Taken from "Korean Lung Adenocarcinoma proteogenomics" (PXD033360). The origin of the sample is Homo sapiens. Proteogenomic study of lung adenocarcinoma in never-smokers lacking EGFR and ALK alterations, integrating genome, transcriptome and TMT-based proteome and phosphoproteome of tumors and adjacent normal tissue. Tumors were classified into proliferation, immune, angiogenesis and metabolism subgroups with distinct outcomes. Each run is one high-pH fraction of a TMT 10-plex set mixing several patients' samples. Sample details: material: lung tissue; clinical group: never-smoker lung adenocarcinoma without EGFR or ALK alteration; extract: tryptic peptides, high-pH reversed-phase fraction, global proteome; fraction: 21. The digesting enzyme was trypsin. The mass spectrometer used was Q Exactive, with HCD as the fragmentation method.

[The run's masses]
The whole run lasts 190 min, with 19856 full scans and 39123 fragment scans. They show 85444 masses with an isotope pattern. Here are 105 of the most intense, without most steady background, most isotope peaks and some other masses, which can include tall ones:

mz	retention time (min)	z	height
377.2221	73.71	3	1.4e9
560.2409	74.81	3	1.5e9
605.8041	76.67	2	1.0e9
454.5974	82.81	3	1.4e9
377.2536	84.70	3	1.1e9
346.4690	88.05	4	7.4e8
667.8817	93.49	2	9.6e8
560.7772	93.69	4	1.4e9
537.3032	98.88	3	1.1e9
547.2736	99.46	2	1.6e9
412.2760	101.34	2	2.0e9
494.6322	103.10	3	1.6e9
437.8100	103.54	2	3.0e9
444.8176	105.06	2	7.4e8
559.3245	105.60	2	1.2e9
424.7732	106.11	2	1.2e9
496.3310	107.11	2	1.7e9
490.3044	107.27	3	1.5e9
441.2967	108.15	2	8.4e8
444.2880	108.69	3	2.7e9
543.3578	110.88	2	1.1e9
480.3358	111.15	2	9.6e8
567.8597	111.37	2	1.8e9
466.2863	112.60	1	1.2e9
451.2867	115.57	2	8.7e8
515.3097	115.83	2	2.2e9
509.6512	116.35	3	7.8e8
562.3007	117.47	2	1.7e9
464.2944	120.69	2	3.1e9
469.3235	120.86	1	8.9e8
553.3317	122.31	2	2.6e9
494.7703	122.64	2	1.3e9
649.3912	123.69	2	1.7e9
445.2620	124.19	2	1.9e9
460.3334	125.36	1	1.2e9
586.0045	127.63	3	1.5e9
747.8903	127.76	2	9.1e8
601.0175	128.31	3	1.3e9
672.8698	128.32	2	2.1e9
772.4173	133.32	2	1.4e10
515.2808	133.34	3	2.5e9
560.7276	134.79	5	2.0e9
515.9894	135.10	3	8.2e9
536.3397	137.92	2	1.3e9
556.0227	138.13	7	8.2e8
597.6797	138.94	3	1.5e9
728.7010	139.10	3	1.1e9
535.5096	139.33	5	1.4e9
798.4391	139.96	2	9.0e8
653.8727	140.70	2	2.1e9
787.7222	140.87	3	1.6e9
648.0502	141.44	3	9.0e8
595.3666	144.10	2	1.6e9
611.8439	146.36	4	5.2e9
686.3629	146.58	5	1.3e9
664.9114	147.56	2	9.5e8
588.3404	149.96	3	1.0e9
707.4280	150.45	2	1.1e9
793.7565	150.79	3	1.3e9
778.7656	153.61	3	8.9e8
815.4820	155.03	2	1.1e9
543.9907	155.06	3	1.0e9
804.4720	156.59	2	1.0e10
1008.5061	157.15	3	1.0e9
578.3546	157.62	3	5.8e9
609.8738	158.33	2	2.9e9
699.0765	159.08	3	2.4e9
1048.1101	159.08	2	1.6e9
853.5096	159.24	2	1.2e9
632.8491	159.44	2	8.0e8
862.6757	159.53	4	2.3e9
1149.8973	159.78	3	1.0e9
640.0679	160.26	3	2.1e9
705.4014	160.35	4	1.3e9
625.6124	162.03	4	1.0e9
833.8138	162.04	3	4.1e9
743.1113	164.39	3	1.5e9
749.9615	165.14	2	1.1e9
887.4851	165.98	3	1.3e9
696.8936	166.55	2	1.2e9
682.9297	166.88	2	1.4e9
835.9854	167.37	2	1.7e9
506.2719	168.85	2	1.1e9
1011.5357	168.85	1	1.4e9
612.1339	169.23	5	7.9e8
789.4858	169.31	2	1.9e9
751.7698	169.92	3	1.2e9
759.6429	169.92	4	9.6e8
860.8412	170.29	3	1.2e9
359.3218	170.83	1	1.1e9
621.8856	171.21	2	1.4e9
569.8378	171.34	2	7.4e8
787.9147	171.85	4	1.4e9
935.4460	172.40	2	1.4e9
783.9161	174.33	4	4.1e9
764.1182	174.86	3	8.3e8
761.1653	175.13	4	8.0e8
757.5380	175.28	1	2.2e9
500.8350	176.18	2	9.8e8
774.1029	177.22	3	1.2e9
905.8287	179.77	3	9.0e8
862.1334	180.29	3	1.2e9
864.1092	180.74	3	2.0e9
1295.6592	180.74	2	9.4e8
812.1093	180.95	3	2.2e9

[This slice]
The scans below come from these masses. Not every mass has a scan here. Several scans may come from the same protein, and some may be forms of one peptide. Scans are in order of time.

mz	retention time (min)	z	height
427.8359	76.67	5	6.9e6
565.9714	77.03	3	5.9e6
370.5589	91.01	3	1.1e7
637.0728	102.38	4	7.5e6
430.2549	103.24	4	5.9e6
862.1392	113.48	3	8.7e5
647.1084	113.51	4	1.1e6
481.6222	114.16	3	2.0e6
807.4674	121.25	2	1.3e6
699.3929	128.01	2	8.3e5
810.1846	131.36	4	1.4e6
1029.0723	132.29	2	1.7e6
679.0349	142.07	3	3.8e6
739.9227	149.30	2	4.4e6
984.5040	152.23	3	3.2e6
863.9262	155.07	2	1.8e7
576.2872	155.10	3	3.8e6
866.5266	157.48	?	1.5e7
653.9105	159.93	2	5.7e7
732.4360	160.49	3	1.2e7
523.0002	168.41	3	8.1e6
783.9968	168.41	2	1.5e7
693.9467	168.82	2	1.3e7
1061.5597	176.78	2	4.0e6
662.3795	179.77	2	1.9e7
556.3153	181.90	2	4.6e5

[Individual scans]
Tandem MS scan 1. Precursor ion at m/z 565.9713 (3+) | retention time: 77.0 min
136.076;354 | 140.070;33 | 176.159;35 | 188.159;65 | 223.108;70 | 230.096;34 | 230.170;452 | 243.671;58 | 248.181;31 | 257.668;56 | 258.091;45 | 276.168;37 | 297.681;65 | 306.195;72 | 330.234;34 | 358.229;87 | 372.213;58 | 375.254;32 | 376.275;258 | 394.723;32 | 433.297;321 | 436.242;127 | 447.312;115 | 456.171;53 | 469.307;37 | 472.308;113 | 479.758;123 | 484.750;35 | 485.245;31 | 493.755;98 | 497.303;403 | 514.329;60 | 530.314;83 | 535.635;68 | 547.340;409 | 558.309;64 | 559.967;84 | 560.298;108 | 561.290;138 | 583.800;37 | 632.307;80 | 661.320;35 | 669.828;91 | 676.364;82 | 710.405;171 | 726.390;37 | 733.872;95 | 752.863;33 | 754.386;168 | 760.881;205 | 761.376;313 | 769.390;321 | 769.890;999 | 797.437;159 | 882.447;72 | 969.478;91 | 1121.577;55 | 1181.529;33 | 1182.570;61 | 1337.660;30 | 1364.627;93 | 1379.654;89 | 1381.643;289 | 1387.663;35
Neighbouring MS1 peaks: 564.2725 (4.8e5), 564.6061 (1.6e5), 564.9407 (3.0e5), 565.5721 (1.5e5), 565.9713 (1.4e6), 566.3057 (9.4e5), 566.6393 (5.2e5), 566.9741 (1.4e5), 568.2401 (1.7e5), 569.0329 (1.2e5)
Assignments:
m/z 376.28: y1
m/z 433.30: y2
m/z 547.34: y3
m/z 710.41: y4
m/z 797.44: y5
m/z 1182.57: y8
m/z 358.23: b1
m/z 514.33: b2
m/z 257.67: b2++
m/z 306.20: b3++
m/z 493.76: b6++
m/z 632.31: b8++
m/z 530.31: y3-NH3
m/z 497.30: b2-NH3
m/z 297.68: b3-NH3++
m/z 754.39: b4-NH3
m/z 882.45: b5-NH3
m/z 969.48: b6-NH3
m/z 484.75: b6-H2O++
m/z 485.25: b6-NH3++
m/z 330.23: a1
m/z 559.97: precursor-H2O+++
m/z 560.30: precursor-NH3+++
m/z 230.10: int PC[Carbamidomethyl]-CO
m/z 258.09: int PC[Carbamidomethyl]
m/z 136.08: Y immonium
m/z 230.17: whole tag
Call: [TMT6plex]-QRPC[Carbamidomethyl]QSYNGK[TMT6plex]
How sure: 0.99
Source protein: Tetraspanin-8 (TSPAN8, P19075)

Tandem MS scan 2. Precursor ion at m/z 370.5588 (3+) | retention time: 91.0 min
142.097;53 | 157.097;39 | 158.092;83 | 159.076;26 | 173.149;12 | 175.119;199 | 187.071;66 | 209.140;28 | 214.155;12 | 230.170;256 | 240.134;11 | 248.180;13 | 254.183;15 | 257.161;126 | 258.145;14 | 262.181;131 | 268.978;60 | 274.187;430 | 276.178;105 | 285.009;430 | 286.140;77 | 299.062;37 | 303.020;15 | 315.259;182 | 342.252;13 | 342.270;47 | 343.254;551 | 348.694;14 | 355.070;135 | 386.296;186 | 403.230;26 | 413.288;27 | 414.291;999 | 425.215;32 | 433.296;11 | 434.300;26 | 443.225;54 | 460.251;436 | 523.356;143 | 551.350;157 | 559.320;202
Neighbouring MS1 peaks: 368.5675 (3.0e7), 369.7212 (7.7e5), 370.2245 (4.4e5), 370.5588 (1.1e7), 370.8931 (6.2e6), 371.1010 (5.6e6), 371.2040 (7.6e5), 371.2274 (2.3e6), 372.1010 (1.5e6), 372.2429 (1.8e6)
Assignments:
m/z 175.12: y1
m/z 274.19: y2
m/z 403.23: y3
m/z 460.25: y4
m/z 559.32: y5
m/z 348.69: y6++
m/z 343.25: b1
m/z 414.29: b2
m/z 551.35: b3
m/z 276.18: b3++
m/z 158.09: y1-NH3
m/z 257.16: y2-NH3
m/z 443.23: y4-NH3
m/z 315.26: a1
m/z 386.30: a2
m/z 523.36: a3
m/z 157.10: int VG
m/z 159.08: int GE-CO
m/z 187.07: int GE
m/z 286.14: int VGE
m/z 230.17: whole tag
Call: [TMT6plex]-LAHVGEVR
How sure: 0.99
Source protein: Serpin B9 (SERPINB9, P50453)

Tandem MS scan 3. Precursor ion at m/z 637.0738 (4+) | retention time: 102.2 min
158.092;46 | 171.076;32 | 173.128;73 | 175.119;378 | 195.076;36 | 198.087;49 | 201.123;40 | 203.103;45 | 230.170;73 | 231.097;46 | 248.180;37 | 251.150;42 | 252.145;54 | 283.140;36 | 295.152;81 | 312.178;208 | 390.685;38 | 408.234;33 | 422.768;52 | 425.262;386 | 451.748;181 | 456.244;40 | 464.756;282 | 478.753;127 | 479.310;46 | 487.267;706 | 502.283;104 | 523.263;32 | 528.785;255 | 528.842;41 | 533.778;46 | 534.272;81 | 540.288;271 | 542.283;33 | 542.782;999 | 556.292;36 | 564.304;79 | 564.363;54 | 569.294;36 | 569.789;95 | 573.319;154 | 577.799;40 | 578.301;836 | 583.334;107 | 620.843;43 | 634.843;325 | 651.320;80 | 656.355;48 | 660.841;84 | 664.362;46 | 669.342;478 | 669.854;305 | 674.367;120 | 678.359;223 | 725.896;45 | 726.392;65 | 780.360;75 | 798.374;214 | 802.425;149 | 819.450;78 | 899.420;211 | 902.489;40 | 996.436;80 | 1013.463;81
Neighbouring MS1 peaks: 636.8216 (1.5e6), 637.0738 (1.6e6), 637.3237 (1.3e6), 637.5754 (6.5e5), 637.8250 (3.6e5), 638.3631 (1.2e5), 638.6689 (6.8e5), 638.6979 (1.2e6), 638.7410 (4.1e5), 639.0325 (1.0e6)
Assignments:
m/z 175.12: y1
m/z 312.18: y2
m/z 425.26: y3
m/z 540.29: y4
m/z 798.37: y6
m/z 899.42: y7
m/z 1013.46: y8
m/z 502.28: b3
m/z 573.32: b4
m/z 674.37: b5
m/z 802.43: b6
m/z 158.09: y1-NH3
m/z 295.15: y2-NH3
m/z 408.23: y3-NH3
m/z 523.26: y4-NH3
m/z 651.32: y5-H2O
m/z 780.36: y6-H2O
m/z 390.69: y6-H2O++
m/z 996.44: y8-NH3
m/z 556.29: b4-NH3
m/z 656.36: b5-H2O
m/z 230.17: whole tag
Call: [TMT6plex]-GNTATQM[Oxidation]AQALSLNTEEDIHR
How sure: 0.90
Source protein: Serpin B9 (SERPINB9, P50453)

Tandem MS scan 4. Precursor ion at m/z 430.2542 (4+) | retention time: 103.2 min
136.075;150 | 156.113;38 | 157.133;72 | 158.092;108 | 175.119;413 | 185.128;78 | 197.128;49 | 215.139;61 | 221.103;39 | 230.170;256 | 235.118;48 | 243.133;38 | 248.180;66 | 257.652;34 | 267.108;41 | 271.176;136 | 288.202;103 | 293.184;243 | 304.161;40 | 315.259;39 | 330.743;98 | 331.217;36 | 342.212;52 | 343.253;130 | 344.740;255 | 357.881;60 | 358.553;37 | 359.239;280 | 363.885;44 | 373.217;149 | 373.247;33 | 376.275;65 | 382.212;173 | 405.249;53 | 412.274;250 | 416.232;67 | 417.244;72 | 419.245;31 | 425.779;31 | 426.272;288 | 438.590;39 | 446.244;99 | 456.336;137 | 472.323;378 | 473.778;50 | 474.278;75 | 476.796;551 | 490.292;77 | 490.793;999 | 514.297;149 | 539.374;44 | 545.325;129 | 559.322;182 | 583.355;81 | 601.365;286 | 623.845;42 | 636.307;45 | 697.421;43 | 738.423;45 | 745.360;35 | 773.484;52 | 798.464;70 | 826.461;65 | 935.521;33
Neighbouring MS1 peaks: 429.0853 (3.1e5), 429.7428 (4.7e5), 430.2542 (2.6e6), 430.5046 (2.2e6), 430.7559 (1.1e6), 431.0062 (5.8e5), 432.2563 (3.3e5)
Assignments:
m/z 175.12: y1
m/z 288.20: y2
m/z 359.24: y3
m/z 472.32: y4
m/z 601.37: y5
m/z 738.42: y6
m/z 331.22: b1
m/z 344.74: b2++
m/z 426.27: b3++
m/z 490.79: b4++
m/z 559.32: b5++
m/z 373.22: b5+++
m/z 623.85: b6++
m/z 416.23: b6+++
m/z 158.09: y1-NH3
m/z 271.18: y2-NH3
m/z 342.21: y3-NH3
m/z 583.36: y5-H2O
m/z 157.13: int LA-CO
m/z 185.13: int LA
m/z 215.14: int EL-CO
m/z 243.13: int EL
m/z 267.11: int EH
m/z 136.08: Y immonium
m/z 230.17: whole tag
Call: [TMT6plex]-TK[TMT6plex]YEHELALR
How sure: 0.99
Source protein: Keratin, type I cytoskeletal 16 (KRT16, P08779) (or a close relative), a common contaminant

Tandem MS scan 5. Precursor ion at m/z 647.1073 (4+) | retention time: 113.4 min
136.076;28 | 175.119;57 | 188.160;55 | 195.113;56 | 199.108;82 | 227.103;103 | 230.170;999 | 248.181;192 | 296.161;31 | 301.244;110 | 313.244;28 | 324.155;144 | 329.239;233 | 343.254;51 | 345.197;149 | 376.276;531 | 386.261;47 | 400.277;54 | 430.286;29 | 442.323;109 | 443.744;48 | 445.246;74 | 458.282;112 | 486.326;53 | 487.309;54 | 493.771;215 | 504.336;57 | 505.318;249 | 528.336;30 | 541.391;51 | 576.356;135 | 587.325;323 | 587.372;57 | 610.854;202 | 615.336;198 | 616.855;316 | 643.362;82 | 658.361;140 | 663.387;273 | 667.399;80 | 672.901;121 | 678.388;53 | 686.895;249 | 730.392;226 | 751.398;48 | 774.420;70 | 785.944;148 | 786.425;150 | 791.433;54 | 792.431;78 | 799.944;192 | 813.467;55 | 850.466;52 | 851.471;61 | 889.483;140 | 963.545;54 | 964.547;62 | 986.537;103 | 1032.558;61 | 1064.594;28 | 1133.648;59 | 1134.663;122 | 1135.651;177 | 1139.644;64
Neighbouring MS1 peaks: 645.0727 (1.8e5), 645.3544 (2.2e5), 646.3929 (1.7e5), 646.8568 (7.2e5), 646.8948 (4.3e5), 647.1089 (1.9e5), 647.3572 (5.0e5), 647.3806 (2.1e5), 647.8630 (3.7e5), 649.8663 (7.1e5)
Assignments:
m/z 376.28: y1
m/z 505.32: y2
m/z 576.36: y3
m/z 663.39: y4
m/z 792.43: y5
m/z 889.48: y6
m/z 445.25: y6++
m/z 986.54: y7
m/z 493.77: y7++
m/z 345.20: b1
m/z 458.28: b2
m/z 587.33: b3
m/z 658.36: b4
m/z 786.43: b5
m/z 686.90: b8++
m/z 799.94: b10++
m/z 487.31: y2-H2O
m/z 774.42: y5-H2O
m/z 678.39: b8-NH3++
m/z 791.43: b10-NH3++
m/z 430.29: a2
m/z 195.11: int PP
m/z 199.11: int PE-CO
m/z 227.10: int PE
m/z 324.16: int PEP
m/z 486.33: int QK[TMT6plex]
m/z 587.37: int TQK[TMT6plex]
m/z 230.17: whole tag
Call: [TMT6plex]-DIEAQTQK[TMT6plex]PEPPESAEK[TMT6plex] as its M+1 isotope
How sure: 0.99
Source protein: Phostensin (PPP1R18, Q6NYC8)

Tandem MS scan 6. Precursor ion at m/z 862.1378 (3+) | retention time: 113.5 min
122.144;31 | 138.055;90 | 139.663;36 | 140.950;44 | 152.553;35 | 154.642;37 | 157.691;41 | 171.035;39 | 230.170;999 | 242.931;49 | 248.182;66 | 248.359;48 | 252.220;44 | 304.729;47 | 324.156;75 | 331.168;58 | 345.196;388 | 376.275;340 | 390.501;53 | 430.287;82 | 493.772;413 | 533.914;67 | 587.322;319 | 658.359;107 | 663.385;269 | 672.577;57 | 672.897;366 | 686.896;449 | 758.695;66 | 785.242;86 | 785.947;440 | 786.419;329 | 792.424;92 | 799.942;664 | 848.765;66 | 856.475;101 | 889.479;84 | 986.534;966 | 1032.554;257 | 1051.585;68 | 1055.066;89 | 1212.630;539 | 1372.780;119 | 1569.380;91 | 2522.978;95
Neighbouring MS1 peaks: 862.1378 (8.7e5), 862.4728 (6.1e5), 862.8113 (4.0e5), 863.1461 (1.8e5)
Assignments:
m/z 376.28: y1
m/z 663.39: y4
m/z 792.42: y5
m/z 889.48: y6
m/z 986.53: y7
m/z 493.77: y7++
m/z 1212.63: y9
m/z 345.20: b1
m/z 587.32: b3
m/z 658.36: b4
m/z 786.42: b5
m/z 1372.78: b8
m/z 686.90: b8++
m/z 799.94: b10++
m/z 1055.07: y15-H2O++
m/z 430.29: a2
m/z 324.16: int PEP
m/z 230.17: whole tag
Call: [TMT6plex]-DIEAQTQK[TMT6plex]PEPPESAEK[TMT6plex]
How sure: 0.99
Source protein: Phostensin (PPP1R18, Q6NYC8)

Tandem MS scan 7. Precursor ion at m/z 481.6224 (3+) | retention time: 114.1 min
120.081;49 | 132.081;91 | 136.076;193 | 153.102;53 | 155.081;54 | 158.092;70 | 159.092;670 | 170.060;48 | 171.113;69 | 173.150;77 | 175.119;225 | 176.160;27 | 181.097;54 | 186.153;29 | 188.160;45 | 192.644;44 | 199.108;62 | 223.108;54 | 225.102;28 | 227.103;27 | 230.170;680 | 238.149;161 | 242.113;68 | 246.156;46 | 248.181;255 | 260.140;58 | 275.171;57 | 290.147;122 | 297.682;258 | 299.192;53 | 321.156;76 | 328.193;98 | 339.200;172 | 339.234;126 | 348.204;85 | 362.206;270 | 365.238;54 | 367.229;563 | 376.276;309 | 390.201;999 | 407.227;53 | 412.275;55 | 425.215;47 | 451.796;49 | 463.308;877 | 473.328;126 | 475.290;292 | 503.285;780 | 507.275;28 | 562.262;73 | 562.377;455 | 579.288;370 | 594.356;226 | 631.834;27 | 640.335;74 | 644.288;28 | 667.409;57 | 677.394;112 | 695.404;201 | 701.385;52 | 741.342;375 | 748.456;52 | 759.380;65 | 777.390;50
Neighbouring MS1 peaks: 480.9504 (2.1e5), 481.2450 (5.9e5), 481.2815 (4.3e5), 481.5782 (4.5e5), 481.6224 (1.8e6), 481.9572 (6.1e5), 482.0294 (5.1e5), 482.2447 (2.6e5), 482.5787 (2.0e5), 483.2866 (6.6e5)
Assignments:
m/z 376.28: y1
m/z 463.31: y2
m/z 562.38: y3
m/z 748.46: y4
m/z 367.23: b1
m/z 594.36: b3
m/z 297.68: b3++
m/z 695.40: b4
m/z 348.20: b4++
m/z 677.39: b4-H2O
m/z 339.20: b4-H2O++
m/z 339.23: a1
m/z 667.41: a4
m/z 159.09: W immonium
m/z 230.17: whole tag
Call: [TMT6plex]-HINTWVSK[TMT6plex]
How sure: 0.99
Source protein: Serpin B9 (SERPINB9, P50453)

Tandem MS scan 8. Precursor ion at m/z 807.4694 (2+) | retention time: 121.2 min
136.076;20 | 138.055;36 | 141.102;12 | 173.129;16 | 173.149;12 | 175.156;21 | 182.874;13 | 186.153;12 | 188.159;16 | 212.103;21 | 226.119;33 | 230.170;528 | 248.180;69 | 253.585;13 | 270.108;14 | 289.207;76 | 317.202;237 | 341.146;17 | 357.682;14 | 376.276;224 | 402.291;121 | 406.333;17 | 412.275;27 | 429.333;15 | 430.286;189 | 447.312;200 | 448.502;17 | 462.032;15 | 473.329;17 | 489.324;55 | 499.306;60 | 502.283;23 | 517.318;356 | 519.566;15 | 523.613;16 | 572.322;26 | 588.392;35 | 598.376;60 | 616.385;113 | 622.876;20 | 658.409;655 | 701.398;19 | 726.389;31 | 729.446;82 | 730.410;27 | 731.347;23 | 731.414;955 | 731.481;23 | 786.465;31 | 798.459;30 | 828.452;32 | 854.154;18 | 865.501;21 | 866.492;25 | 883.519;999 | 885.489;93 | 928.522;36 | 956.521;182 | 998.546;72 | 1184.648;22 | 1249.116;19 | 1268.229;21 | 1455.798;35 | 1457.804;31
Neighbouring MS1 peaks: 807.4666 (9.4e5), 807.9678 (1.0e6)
Assignments:
m/z 376.28: y1
m/z 447.31: y2
m/z 658.41: y4
m/z 729.45: y5
m/z 786.47: y6
m/z 883.52: y7
m/z 998.55: y8
m/z 1184.65: y10
m/z 317.20: b1
m/z 430.29: b2
m/z 517.32: b3
m/z 616.39: b4
m/z 731.41: b5
m/z 885.49: b7
m/z 956.52: b8
m/z 866.49: y7-NH3
m/z 412.28: b2-H2O
m/z 499.31: b3-H2O
m/z 598.38: b4-H2O
m/z 289.21: a1
m/z 402.29: a2
m/z 489.32: a3
m/z 588.39: a4
m/z 798.46: precursor-H2O++
m/z 212.10: int PN
m/z 226.12: int PGA
m/z 270.11: int DPG
m/z 341.15: int DPGA
m/z 230.17: whole tag
Call: [TMT6plex]-SLSVDPGAPNAK[TMT6plex]
How sure: 0.99
Source protein: Talin-2 (TLN2, Q9Y4G6)

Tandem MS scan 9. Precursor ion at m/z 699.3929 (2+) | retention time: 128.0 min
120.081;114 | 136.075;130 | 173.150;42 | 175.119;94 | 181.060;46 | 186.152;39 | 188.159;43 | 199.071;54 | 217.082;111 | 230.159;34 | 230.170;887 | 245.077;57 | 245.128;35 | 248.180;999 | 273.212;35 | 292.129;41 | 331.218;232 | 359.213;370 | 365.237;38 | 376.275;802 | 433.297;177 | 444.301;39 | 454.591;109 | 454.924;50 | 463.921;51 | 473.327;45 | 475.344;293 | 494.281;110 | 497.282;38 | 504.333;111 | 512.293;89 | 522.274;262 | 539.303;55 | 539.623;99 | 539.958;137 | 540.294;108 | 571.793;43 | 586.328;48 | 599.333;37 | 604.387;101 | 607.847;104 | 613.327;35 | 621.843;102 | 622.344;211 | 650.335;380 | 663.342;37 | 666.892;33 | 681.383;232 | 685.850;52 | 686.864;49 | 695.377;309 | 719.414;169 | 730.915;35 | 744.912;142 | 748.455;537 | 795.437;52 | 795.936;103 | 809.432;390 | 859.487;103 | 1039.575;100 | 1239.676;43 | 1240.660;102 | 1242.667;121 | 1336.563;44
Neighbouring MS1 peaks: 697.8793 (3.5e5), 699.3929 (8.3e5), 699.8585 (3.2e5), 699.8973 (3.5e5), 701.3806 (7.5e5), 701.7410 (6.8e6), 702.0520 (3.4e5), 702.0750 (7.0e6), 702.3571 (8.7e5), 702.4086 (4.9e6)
Assignments:
m/z 376.28: y1
m/z 433.30: y2
m/z 504.33: y3
m/z 748.46: y5
m/z 1039.58: y7
m/z 359.21: b1
m/z 522.27: b2
m/z 650.34: b3
m/z 859.49: y6-NH3
m/z 331.22: a1
m/z 494.28: a2
m/z 622.34: a3
m/z 120.08: F immonium
m/z 136.08: Y immonium
m/z 230.17: whole tag
Call: [TMT6plex]-EYQPFAGK[TMT6plex]
How sure: 0.99
Source protein: WD repeat-containing protein 1 (WDR1, O75083)

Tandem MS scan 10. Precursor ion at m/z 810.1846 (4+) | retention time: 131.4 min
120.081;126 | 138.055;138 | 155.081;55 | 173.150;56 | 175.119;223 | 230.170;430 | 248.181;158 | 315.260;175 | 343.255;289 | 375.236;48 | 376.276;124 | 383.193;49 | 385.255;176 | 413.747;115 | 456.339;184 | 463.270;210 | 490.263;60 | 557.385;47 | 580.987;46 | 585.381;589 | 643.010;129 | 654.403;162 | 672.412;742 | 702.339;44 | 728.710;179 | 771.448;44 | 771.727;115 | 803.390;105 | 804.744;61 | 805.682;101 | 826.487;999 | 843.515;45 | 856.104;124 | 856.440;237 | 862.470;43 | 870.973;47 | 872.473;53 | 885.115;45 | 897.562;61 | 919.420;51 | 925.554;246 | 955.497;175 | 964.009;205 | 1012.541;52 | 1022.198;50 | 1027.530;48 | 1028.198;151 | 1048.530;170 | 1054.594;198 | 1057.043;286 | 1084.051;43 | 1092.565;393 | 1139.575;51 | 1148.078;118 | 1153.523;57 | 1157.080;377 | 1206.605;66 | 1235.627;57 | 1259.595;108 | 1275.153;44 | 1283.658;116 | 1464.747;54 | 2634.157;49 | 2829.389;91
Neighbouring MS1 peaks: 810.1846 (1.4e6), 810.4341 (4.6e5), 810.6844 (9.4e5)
Assignments:
m/z 175.12: y1
m/z 385.26: y3
m/z 463.27: y9++
m/z 870.97: y14++
m/z 580.99: y14+++
m/z 964.01: y16++
m/z 643.01: y16+++
m/z 1057.04: y18++
m/z 728.71: y19+++
m/z 771.73: y20+++
m/z 1206.61: y21++
m/z 804.74: y21+++
m/z 1283.66: y23++
m/z 856.10: y23+++
m/z 885.12: y24+++
m/z 343.26: b1
m/z 456.34: b2
m/z 585.38: b3
m/z 672.41: b4
m/z 826.49: b6
m/z 925.55: b7
m/z 1054.59: b8
m/z 1092.57: b17++
m/z 1157.08: b18++
m/z 862.47: y14-NH3++
m/z 955.50: y16-NH3++
m/z 1048.53: y18-NH3++
m/z 1275.15: y23-NH3++
m/z 654.40: b4-H2O
m/z 1084.05: b17-NH3++
m/z 1148.08: b18-H2O++
m/z 315.26: a1
m/z 557.39: a3
m/z 897.56: a7
m/z 805.68: precursor-H2O++++
m/z 155.08: int PG
m/z 383.19: int PGVE
m/z 230.17: whole tag
m/z 856.44: y23+++ M+1
Call: [TMT6plex]-LLESPGVEAGEGEAEK[TMT6plex]EEAGAQGRPLR
How sure: 0.99
Source protein: Phostensin (PPP1R18, Q6NYC8)

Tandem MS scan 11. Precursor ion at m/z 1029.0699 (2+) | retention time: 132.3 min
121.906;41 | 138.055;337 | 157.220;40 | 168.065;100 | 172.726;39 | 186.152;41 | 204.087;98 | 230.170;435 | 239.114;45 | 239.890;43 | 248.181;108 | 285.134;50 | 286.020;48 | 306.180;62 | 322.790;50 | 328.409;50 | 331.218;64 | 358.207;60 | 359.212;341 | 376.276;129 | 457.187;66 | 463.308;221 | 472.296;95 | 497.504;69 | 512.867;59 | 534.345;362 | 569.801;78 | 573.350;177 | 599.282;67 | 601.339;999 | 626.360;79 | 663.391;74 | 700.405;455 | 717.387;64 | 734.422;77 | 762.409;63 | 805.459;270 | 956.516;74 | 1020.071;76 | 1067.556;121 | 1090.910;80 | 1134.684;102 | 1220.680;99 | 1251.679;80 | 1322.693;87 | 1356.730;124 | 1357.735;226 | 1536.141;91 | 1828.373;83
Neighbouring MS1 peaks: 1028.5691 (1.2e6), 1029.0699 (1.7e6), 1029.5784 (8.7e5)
Assignments:
m/z 376.28: y1
m/z 463.31: y2
m/z 534.35: y3
m/z 663.39: y4
m/z 734.42: y5
m/z 805.46: y6
m/z 1356.73: y11
m/z 359.21: b1
m/z 472.30: b2
m/z 601.34: b3
m/z 700.41: b4
m/z 1067.56: b7
m/z 569.80: b8++
m/z 1251.68: b9
m/z 331.22: a1
m/z 573.35: a3
m/z 239.11: int HT
m/z 230.17: whole tag
m/z 1357.74: y11 M+1
Call: [TMT6plex]-ELEVHTEALAAEASK[TMT6plex] as its M+1 isotope
How sure: 0.99
Source protein: Serine/threonine-protein kinase MRCK alpha (CDC42BPA, Q5VT25)

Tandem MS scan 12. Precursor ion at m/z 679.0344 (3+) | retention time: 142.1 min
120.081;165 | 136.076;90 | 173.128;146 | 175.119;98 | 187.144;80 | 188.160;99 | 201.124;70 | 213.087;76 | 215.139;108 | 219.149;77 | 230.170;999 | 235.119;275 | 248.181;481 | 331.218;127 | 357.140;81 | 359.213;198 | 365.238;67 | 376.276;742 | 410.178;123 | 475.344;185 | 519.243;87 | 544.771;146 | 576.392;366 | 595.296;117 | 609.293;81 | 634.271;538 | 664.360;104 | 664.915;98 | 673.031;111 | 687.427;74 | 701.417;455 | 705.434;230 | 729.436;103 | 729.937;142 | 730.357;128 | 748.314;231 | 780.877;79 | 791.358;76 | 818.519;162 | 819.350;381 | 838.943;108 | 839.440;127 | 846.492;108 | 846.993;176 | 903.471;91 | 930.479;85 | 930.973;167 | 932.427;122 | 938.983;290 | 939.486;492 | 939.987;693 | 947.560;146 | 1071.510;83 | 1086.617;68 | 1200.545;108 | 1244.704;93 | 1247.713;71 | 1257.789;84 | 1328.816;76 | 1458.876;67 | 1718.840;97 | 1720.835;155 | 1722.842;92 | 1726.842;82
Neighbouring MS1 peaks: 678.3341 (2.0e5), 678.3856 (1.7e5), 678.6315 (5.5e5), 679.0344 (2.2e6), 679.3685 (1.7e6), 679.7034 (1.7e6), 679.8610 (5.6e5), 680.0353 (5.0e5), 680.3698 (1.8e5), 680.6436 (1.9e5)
Assignments:
m/z 376.28: y1
m/z 475.34: y2
m/z 576.39: y3
m/z 705.43: y4
m/z 818.52: y5
m/z 947.56: y6
m/z 701.42: y10++
m/z 838.94: y12++
m/z 359.21: b1
m/z 519.24: b2
m/z 634.27: b3
m/z 748.31: b4
m/z 819.35: b5
m/z 932.43: b6
m/z 544.77: b7++
m/z 609.29: b8++
m/z 730.36: b10++
m/z 780.88: b11++
m/z 687.43: y4-H2O
m/z 1071.51: b7-NH3
m/z 1200.55: b8-NH3
m/z 331.22: a1
m/z 791.36: a5
m/z 673.03: precursor-H2O+++
m/z 173.13: int TV-CO
m/z 201.12: int TV
m/z 230.17: whole tag
m/z 839.44: y12++ M+1
Call: [TMT6plex]-EC[Carbamidomethyl]DNALRELETVK[TMT6plex]
How sure: 0.99
Source protein: Talin-2 (TLN2, Q9Y4G6)

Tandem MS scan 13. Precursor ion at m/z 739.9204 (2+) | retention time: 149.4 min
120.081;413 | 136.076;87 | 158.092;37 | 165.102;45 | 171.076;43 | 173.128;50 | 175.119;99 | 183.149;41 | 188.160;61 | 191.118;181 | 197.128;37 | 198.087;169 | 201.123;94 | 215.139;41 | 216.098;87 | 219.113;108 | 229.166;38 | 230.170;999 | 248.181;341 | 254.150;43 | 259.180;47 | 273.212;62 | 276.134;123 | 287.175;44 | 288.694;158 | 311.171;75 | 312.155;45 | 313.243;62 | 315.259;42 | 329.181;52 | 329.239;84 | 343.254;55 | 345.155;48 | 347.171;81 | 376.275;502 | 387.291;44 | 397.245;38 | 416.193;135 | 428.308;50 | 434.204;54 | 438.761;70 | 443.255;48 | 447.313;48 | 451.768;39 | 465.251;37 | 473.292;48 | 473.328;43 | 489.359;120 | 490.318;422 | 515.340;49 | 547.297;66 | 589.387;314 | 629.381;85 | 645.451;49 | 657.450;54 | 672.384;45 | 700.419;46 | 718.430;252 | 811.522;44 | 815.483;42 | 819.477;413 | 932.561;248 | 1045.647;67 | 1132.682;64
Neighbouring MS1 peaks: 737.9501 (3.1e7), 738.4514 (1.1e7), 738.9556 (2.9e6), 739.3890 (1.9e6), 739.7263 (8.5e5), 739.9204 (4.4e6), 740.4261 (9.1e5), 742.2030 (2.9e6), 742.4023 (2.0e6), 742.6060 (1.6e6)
Assignments:
m/z 376.28: y1
m/z 490.32: y2
m/z 589.39: y3
m/z 718.43: y4
m/z 819.48: y5
m/z 932.56: y6
m/z 1045.65: y7
m/z 1132.68: y8
m/z 219.11: b2
m/z 347.17: b3
m/z 434.20: b4
m/z 473.29: y2-NH3
m/z 700.42: y4-H2O
m/z 416.19: b4-H2O
m/z 191.12: a2
m/z 173.13: int SL-CO
m/z 197.13: int LT-H2O
m/z 198.09: int QS-H2O
m/z 201.12: int SL
m/z 215.14: int LT
m/z 216.10: int QS
m/z 276.13: int FQ
m/z 311.17: int QSL-H2O
m/z 329.18: int QSL
m/z 120.08: F immonium
m/z 230.17: whole tag
Call: AFQSLLTEVNK[TMT6plex]
How sure: 0.99
Source protein: Serpin B9 (SERPINB9, P50453)

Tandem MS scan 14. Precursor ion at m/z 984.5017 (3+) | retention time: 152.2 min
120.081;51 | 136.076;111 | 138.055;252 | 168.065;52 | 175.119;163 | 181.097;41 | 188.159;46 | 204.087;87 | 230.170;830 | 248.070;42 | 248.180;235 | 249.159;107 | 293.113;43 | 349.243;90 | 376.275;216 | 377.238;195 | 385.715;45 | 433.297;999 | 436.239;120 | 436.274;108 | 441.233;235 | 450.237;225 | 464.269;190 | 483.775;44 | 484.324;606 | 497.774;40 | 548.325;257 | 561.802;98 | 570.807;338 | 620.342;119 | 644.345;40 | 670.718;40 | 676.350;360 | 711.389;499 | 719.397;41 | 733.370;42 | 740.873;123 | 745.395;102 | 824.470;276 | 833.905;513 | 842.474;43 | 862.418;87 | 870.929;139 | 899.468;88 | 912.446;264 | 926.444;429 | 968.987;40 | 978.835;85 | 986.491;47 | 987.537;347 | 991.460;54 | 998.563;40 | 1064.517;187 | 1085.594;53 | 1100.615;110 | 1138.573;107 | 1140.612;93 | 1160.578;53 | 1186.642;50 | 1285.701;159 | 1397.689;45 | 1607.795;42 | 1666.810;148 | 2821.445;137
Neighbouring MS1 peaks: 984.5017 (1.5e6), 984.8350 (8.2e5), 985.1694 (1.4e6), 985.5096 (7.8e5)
Assignments:
m/z 376.28: y1
m/z 433.30: y2
m/z 548.33: y3
m/z 711.39: y4
m/z 824.47: y5
m/z 987.54: y6
m/z 1100.62: y7
m/z 1285.70: y9
m/z 1138.57: y19++
m/z 377.24: b1
m/z 464.27: b2
m/z 676.35: b4
m/z 733.37: b5
m/z 740.87: b12++
m/z 1666.81: b14
m/z 833.91: b14++
m/z 862.42: b15++
m/z 926.44: b16++
m/z 1064.52: b18++
m/z 986.49: b7-NH3
m/z 349.24: a1
m/z 436.27: a2
m/z 978.84: precursor-NH3+++
m/z 120.08: F immonium
m/z 136.08: Y immonium
m/z 230.17: whole tag
Call: [TMT6plex]-FSPDGNRFATASADGQIYIYDGK[TMT6plex]
How sure: 0.99
Source protein: WD repeat-containing protein 1 (WDR1, O75083)

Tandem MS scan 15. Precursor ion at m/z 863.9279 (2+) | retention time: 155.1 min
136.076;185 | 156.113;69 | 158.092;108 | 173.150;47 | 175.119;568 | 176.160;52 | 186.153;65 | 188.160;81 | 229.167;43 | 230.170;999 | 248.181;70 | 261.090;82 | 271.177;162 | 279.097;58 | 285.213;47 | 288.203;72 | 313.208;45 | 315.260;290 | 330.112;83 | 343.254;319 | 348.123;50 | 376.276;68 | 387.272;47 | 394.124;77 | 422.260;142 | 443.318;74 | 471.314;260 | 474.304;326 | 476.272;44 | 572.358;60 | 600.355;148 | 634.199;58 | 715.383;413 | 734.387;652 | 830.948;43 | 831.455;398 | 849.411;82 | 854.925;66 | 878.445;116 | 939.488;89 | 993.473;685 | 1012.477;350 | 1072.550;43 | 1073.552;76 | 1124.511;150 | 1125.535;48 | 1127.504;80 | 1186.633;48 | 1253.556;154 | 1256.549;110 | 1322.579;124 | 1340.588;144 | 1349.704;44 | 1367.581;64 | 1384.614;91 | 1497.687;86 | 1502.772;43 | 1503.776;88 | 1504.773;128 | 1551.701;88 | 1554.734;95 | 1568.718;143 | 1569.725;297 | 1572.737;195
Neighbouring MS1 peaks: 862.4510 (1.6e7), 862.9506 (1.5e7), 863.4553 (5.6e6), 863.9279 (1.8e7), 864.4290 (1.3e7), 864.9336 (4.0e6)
Assignments:
m/z 175.12: y1
m/z 288.20: y2
m/z 387.27: y3
m/z 474.30: y4
m/z 734.39: y6
m/z 849.41: y7
m/z 1012.48: y8
m/z 1127.50: y9
m/z 1256.55: y10
m/z 1384.61: y11
m/z 343.25: b1
m/z 471.31: b2
m/z 600.36: b3
m/z 715.38: b4
m/z 878.45: b5
m/z 993.47: b6
m/z 1124.51: b7
m/z 1253.56: b8
m/z 1340.59: b9
m/z 158.09: y1-NH3
m/z 271.18: y2-NH3
m/z 1367.58: y11-NH3
m/z 1322.58: b9-H2O
m/z 315.26: a1
m/z 443.32: a2
m/z 572.36: a3
m/z 854.93: precursor-H2O++
m/z 261.09: int ME
m/z 279.10: int DY
m/z 330.11: int MES-H2O
m/z 348.12: int MES
m/z 394.12: int DYD
m/z 136.08: Y immonium
m/z 230.17: whole tag
Call: [TMT6plex]-LQEDYDMESVLR
How sure: 0.99
Source protein: Serpin B9 (SERPINB9, P50453)

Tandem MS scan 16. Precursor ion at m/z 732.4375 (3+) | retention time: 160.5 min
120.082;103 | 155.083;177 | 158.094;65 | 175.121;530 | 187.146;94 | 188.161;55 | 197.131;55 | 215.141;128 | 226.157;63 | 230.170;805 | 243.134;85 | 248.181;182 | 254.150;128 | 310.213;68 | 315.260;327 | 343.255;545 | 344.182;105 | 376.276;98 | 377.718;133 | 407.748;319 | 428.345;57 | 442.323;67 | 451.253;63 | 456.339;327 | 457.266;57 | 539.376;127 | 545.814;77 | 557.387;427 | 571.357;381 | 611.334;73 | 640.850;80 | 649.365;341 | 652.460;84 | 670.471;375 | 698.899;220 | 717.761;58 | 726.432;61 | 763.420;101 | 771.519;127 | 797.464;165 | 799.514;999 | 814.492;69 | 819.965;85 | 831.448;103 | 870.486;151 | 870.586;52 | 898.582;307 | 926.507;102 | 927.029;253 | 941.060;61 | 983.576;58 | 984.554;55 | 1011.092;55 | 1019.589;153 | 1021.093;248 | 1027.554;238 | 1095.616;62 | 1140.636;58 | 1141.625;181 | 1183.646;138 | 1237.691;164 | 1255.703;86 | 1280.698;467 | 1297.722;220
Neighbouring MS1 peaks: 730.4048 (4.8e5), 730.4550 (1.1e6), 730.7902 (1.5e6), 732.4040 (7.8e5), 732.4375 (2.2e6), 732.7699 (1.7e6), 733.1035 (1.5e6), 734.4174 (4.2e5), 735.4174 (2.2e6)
Assignments:
m/z 175.12: y1
m/z 571.36: y5
m/z 814.49: y7
m/z 407.75: y7++
m/z 1297.72: y12
m/z 649.37: y12++
m/z 698.90: y13++
m/z 763.42: y14++
m/z 819.97: y15++
m/z 870.49: y16++
m/z 927.03: y17++
m/z 343.26: b1
m/z 456.34: b2
m/z 557.39: b3
m/z 670.47: b4
m/z 799.51: b5
m/z 898.58: b6
m/z 1011.09: b17++
m/z 158.09: y1-NH3
m/z 797.46: y7-NH3
m/z 926.51: y8-NH3
m/z 1027.55: y9-NH3
m/z 1183.65: y11-NH3
m/z 1280.70: y12-NH3
m/z 640.85: y12-NH3++
m/z 539.38: b3-H2O
m/z 652.46: b4-H2O
m/z 315.26: a1
m/z 428.35: a2
m/z 771.52: a5
m/z 870.59: a6
m/z 726.43: precursor-H2O+++
m/z 155.08: int PG
m/z 187.15: int LT-CO
m/z 197.13: int VP
m/z 215.14: int LT
m/z 243.13: int LE
m/z 254.15: int VPG
m/z 344.18: int TLE
m/z 457.27: int LTLE
m/z 230.17: whole tag
Call: [TMT6plex]-LLTLEVPGVTESRPSVLR
How sure: 0.99
Source protein: Helicase MOV-10 (MOV10, Q9HCE1)

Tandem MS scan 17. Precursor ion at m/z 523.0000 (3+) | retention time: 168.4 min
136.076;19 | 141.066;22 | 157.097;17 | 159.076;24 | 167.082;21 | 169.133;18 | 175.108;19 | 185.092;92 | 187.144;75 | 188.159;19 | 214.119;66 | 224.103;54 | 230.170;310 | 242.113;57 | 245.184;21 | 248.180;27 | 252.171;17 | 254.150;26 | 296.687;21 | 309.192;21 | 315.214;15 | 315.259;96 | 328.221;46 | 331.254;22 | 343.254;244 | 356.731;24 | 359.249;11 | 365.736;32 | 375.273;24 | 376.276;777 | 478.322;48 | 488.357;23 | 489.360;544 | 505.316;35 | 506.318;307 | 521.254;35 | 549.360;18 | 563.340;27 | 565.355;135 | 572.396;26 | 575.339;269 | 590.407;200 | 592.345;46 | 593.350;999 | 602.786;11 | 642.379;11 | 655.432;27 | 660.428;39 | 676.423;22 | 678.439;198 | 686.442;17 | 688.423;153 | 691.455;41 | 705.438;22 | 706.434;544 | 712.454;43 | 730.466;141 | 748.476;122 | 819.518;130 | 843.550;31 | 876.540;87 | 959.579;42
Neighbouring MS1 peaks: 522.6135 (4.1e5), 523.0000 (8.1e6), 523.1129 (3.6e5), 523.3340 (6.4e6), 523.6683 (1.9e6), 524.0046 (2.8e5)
Assignments:
m/z 376.28: y1
m/z 489.36: y2
m/z 245.18: y2++
m/z 590.41: y3
m/z 691.46: y4
m/z 748.48: y5
m/z 343.25: b1
m/z 506.32: b2
m/z 593.35: b3
m/z 706.43: b4
m/z 819.52: b5
m/z 876.54: b6
m/z 359.25: y1-NH3
m/z 572.40: y3-H2O
m/z 730.47: y5-H2O
m/z 365.74: y5-H2O++
m/z 843.55: y6-H2O
m/z 575.34: b3-H2O
m/z 688.42: b4-H2O
m/z 959.58: b7-H2O
m/z 315.26: a1
m/z 478.32: a2
m/z 565.36: a3
m/z 678.44: a4
m/z 141.07: int GT-H2O
m/z 159.08: int GT
m/z 136.08: Y immonium
m/z 230.17: whole tag
Call: [TMT6plex]-LYSILGTTLK[TMT6plex]
How sure: 0.99
Source protein: WD repeat-containing protein 1 (WDR1, O75083)

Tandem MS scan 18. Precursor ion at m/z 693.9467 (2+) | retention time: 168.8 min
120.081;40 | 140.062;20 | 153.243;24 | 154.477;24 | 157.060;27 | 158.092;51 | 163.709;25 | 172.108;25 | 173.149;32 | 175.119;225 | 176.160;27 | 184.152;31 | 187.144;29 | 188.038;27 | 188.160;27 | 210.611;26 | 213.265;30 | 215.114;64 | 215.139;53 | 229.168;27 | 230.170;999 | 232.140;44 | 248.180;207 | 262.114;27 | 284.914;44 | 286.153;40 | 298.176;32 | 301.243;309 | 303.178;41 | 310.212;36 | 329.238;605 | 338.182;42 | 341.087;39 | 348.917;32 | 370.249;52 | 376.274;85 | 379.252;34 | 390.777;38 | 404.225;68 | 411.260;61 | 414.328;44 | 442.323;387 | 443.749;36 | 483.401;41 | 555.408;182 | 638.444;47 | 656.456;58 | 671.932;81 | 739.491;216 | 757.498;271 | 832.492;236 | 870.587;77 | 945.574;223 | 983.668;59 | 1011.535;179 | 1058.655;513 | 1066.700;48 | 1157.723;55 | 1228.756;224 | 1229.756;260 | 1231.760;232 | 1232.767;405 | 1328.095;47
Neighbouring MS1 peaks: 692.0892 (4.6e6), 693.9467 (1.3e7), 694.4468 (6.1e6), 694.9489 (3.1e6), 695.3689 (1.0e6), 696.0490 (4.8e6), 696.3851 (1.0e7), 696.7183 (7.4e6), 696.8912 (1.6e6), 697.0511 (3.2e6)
Assignments:
m/z 175.12: y1
m/z 232.14: y2
m/z 303.18: y3
m/z 404.23: y4
m/z 832.49: y8
m/z 945.57: y9
m/z 1058.66: y10
m/z 329.24: b1
m/z 442.32: b2
m/z 555.41: b3
m/z 656.46: b4
m/z 757.50: b5
m/z 870.59: b6
m/z 983.67: b7
m/z 158.09: y1-NH3
m/z 215.11: y2-NH3
m/z 286.15: y3-NH3
m/z 638.44: b4-H2O
m/z 739.49: b5-H2O
m/z 1066.70: b8-H2O
m/z 301.24: a1
m/z 414.33: a2
m/z 187.14: int IT-CO
m/z 215.14: int IT
m/z 230.17: whole tag
Call: [TMT6plex]-VLITTLITAGR
How sure: 0.99
Source protein: Helicase MOV-10 (MOV10, Q9HCE1)

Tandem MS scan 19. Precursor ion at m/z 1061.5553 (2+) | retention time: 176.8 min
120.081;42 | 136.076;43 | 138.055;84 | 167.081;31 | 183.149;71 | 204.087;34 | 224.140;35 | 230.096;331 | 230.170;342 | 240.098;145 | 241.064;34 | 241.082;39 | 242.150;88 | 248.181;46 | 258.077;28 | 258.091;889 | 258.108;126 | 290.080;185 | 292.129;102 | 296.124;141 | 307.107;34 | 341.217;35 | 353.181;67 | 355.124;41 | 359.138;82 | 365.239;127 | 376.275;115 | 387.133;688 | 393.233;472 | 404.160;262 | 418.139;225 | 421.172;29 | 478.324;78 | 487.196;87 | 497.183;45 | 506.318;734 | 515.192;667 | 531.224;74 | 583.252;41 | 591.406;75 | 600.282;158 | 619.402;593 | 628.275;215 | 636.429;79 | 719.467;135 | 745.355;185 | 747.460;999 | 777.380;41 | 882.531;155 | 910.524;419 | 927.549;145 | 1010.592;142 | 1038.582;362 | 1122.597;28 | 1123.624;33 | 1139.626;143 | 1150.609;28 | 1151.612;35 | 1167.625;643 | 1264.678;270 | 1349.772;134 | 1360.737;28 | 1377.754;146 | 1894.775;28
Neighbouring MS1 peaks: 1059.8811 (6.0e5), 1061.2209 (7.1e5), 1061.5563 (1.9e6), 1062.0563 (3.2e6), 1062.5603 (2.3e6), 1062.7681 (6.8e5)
Assignments:
m/z 745.36: y6
m/z 393.23: b1
m/z 506.32: b2
m/z 619.40: b3
m/z 747.46: b4
m/z 910.52: b5
m/z 1038.58: b6
m/z 1167.63: b7
m/z 1264.68: b8
m/z 1377.75: b9
m/z 341.22: y3-H2O
m/z 1150.61: b7-NH3
m/z 1360.74: b9-NH3
m/z 365.24: a1
m/z 478.32: a2
m/z 591.41: a3
m/z 719.47: a4
m/z 882.53: a5
m/z 1010.59: a6
m/z 1139.63: a7
m/z 1349.77: a9
m/z 230.10: int PC[Carbamidomethyl]-CO
m/z 240.10: int QE-H2O
m/z 242.15: int LQ
m/z 258.09: int PC[Carbamidomethyl]
m/z 258.11: int QE
m/z 290.08: int C[Carbamidomethyl]E
m/z 292.13: int QY
m/z 387.13: int PC[Carbamidomethyl]E
m/z 418.14: int C[Carbamidomethyl]EQ
m/z 421.17: int YQE
m/z 515.19: int PC[Carbamidomethyl]EQ
m/z 531.22: int C[Carbamidomethyl]EQL
m/z 628.28: int PC[Carbamidomethyl]EQL
m/z 136.08: Y immonium
m/z 230.17: whole tag
m/z 1151.61: b7-NH3 M+1
Call: [TMT6plex]-YLLQYQEPIPC[Carbamidomethyl]EQLV
How sure: 0.99
Source protein: Proteasome subunit alpha type-4 (PSMA4, P25789)

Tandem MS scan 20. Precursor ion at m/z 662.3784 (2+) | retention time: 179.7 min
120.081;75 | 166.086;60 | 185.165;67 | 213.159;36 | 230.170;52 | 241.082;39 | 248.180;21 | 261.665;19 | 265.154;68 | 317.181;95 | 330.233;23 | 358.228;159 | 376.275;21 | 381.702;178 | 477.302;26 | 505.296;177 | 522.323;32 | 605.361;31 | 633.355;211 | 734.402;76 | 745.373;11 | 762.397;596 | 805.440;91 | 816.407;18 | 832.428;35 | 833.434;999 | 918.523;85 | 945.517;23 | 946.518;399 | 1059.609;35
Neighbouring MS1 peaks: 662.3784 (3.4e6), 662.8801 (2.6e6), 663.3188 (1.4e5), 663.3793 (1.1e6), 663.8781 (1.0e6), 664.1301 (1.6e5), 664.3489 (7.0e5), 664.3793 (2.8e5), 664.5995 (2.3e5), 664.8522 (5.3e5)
Assignments:
m/z 166.09: y1
m/z 265.15: y2
m/z 358.23: b1
m/z 505.30: b2
m/z 633.36: b3
m/z 762.40: b4
m/z 833.43: b5
m/z 946.52: b6
m/z 1059.61: b7
m/z 745.37: b4-NH3
m/z 816.41: b5-NH3
m/z 330.23: a1
m/z 477.30: a2
m/z 605.36: a3
m/z 734.40: a4
m/z 805.44: a5
m/z 918.52: a6
m/z 185.17: int IV-CO
m/z 213.16: int IV
m/z 120.08: F immonium
m/z 230.17: whole tag
Call: [TMT6plex]-QFQEAIIVF
How sure: 0.99
Source protein: Tetraspanin-8 (TSPAN8, P19075)

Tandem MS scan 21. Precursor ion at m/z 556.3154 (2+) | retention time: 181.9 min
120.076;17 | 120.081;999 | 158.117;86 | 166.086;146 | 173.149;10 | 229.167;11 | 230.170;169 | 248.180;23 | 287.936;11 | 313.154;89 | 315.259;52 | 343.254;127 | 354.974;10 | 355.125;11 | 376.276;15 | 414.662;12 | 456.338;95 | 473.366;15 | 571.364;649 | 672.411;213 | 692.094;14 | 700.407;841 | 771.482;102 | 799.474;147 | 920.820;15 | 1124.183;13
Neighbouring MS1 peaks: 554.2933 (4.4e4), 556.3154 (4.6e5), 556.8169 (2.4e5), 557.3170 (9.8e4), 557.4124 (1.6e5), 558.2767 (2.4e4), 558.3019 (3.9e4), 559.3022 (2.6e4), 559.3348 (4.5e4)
Assignments:
m/z 166.09: y1
m/z 313.15: y2
m/z 343.25: b1
m/z 456.34: b2
m/z 571.36: b3
m/z 700.41: b4
m/z 799.47: b5
m/z 315.26: a1
m/z 672.41: a4
m/z 771.48: a5
m/z 120.08: F immonium
m/z 230.17: whole tag
Call: [TMT6plex]-LLDEVFF
How sure: 0.99
Source protein: Proteasome subunit alpha type-4 (PSMA4, P25789) (or a close relative)

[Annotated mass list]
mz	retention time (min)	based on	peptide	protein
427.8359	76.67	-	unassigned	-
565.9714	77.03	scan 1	[TMT6plex]-QRPC[Carbamidomethyl]QSYNGK[TMT6plex]	TSPAN8
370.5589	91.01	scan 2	[TMT6plex]-LAHVGEVR	SERPINB9
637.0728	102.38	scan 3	[TMT6plex]-GNTATQM[Oxidation]AQALSLNTEEDIHR	SERPINB9
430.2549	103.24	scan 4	[TMT6plex]-TK[TMT6plex]YEHELALR	KRT16 (or a close relative), a contaminant
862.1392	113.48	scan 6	[TMT6plex]-DIEAQTQK[TMT6plex]PEPPESAEK[TMT6plex]	PPP1R18
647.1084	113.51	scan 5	[TMT6plex]-DIEAQTQK[TMT6plex]PEPPESAEK[TMT6plex] as its M+1 isotope	PPP1R18
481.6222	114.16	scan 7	[TMT6plex]-HINTWVSK[TMT6plex]	SERPINB9
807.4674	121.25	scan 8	[TMT6plex]-SLSVDPGAPNAK[TMT6plex]	TLN2
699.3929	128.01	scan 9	[TMT6plex]-EYQPFAGK[TMT6plex]	WDR1
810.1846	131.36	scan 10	[TMT6plex]-LLESPGVEAGEGEAEK[TMT6plex]EEAGAQGRPLR	PPP1R18
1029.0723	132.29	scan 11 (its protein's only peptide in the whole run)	[TMT6plex]-ELEVHTEALAAEASK[TMT6plex] as its M+1 isotope	CDC42BPA (rests on one peptide)
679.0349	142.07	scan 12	[TMT6plex]-EC[Carbamidomethyl]DNALRELETVK[TMT6plex]	TLN2
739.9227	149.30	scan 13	AFQSLLTEVNK[TMT6plex]	SERPINB9
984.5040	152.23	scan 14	[TMT6plex]-FSPDGNRFATASADGQIYIYDGK[TMT6plex]	WDR1
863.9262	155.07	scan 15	[TMT6plex]-LQEDYDMESVLR	SERPINB9
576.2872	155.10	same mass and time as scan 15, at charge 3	[TMT6plex]-LQEDYDMESVLR	SERPINB9
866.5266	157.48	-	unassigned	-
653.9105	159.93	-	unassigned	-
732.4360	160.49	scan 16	[TMT6plex]-LLTLEVPGVTESRPSVLR	MOV10
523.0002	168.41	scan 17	[TMT6plex]-LYSILGTTLK[TMT6plex]	WDR1
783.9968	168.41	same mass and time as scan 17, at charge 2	[TMT6plex]-LYSILGTTLK[TMT6plex]	WDR1
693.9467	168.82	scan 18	[TMT6plex]-VLITTLITAGR	MOV10
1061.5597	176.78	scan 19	[TMT6plex]-YLLQYQEPIPC[Carbamidomethyl]EQLV	PSMA4
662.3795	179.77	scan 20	[TMT6plex]-QFQEAIIVF	TSPAN8
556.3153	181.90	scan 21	[TMT6plex]-LLDEVFF	PSMA4 (or a close relative)

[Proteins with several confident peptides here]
- Scans 1 and 20: 2 peptides of Tetraspanin-8 (TSPAN8, P19075). These scans cover residues 137-145 and 178-187 of its 237 residues.
- Scans 2, 3, 7, 13 and 15: 5 peptides of Serpin B9 (SERPINB9, P50453). These scans cover residues 48-79, 131-138, 206-213 and 274-285 of its 376 residues.
- Scans 5, 6 and 10: 2 peptides of Phostensin (PPP1R18, Q6NYC8). These scans cover residues 348-391 of its 613 residues.
- Scans 8 and 12: 2 peptides of Talin-2 (TLN2, Q9Y4G6). These scans cover residues 1323-1334 and 1364-1376 of its 2542 residues.
- Scans 9, 14 and 17: 3 peptides of WD repeat-containing protein 1 (WDR1, O75083). These scans cover residues 97-104, 197-219 and 471-480 of its 606 residues.
- Scans 16 and 18: 2 peptides of Helicase MOV-10 (MOV10, Q9HCE1). These scans cover residues 376-393 and 618-628 of its 1003 residues.
- Scans 19 and 21: 2 peptides of Proteasome subunit alpha type-4 (PSMA4, P25789). These scans cover residues 55-61 and 97-111 of its 261 residues. 1 of the peptides could also come from a close relative.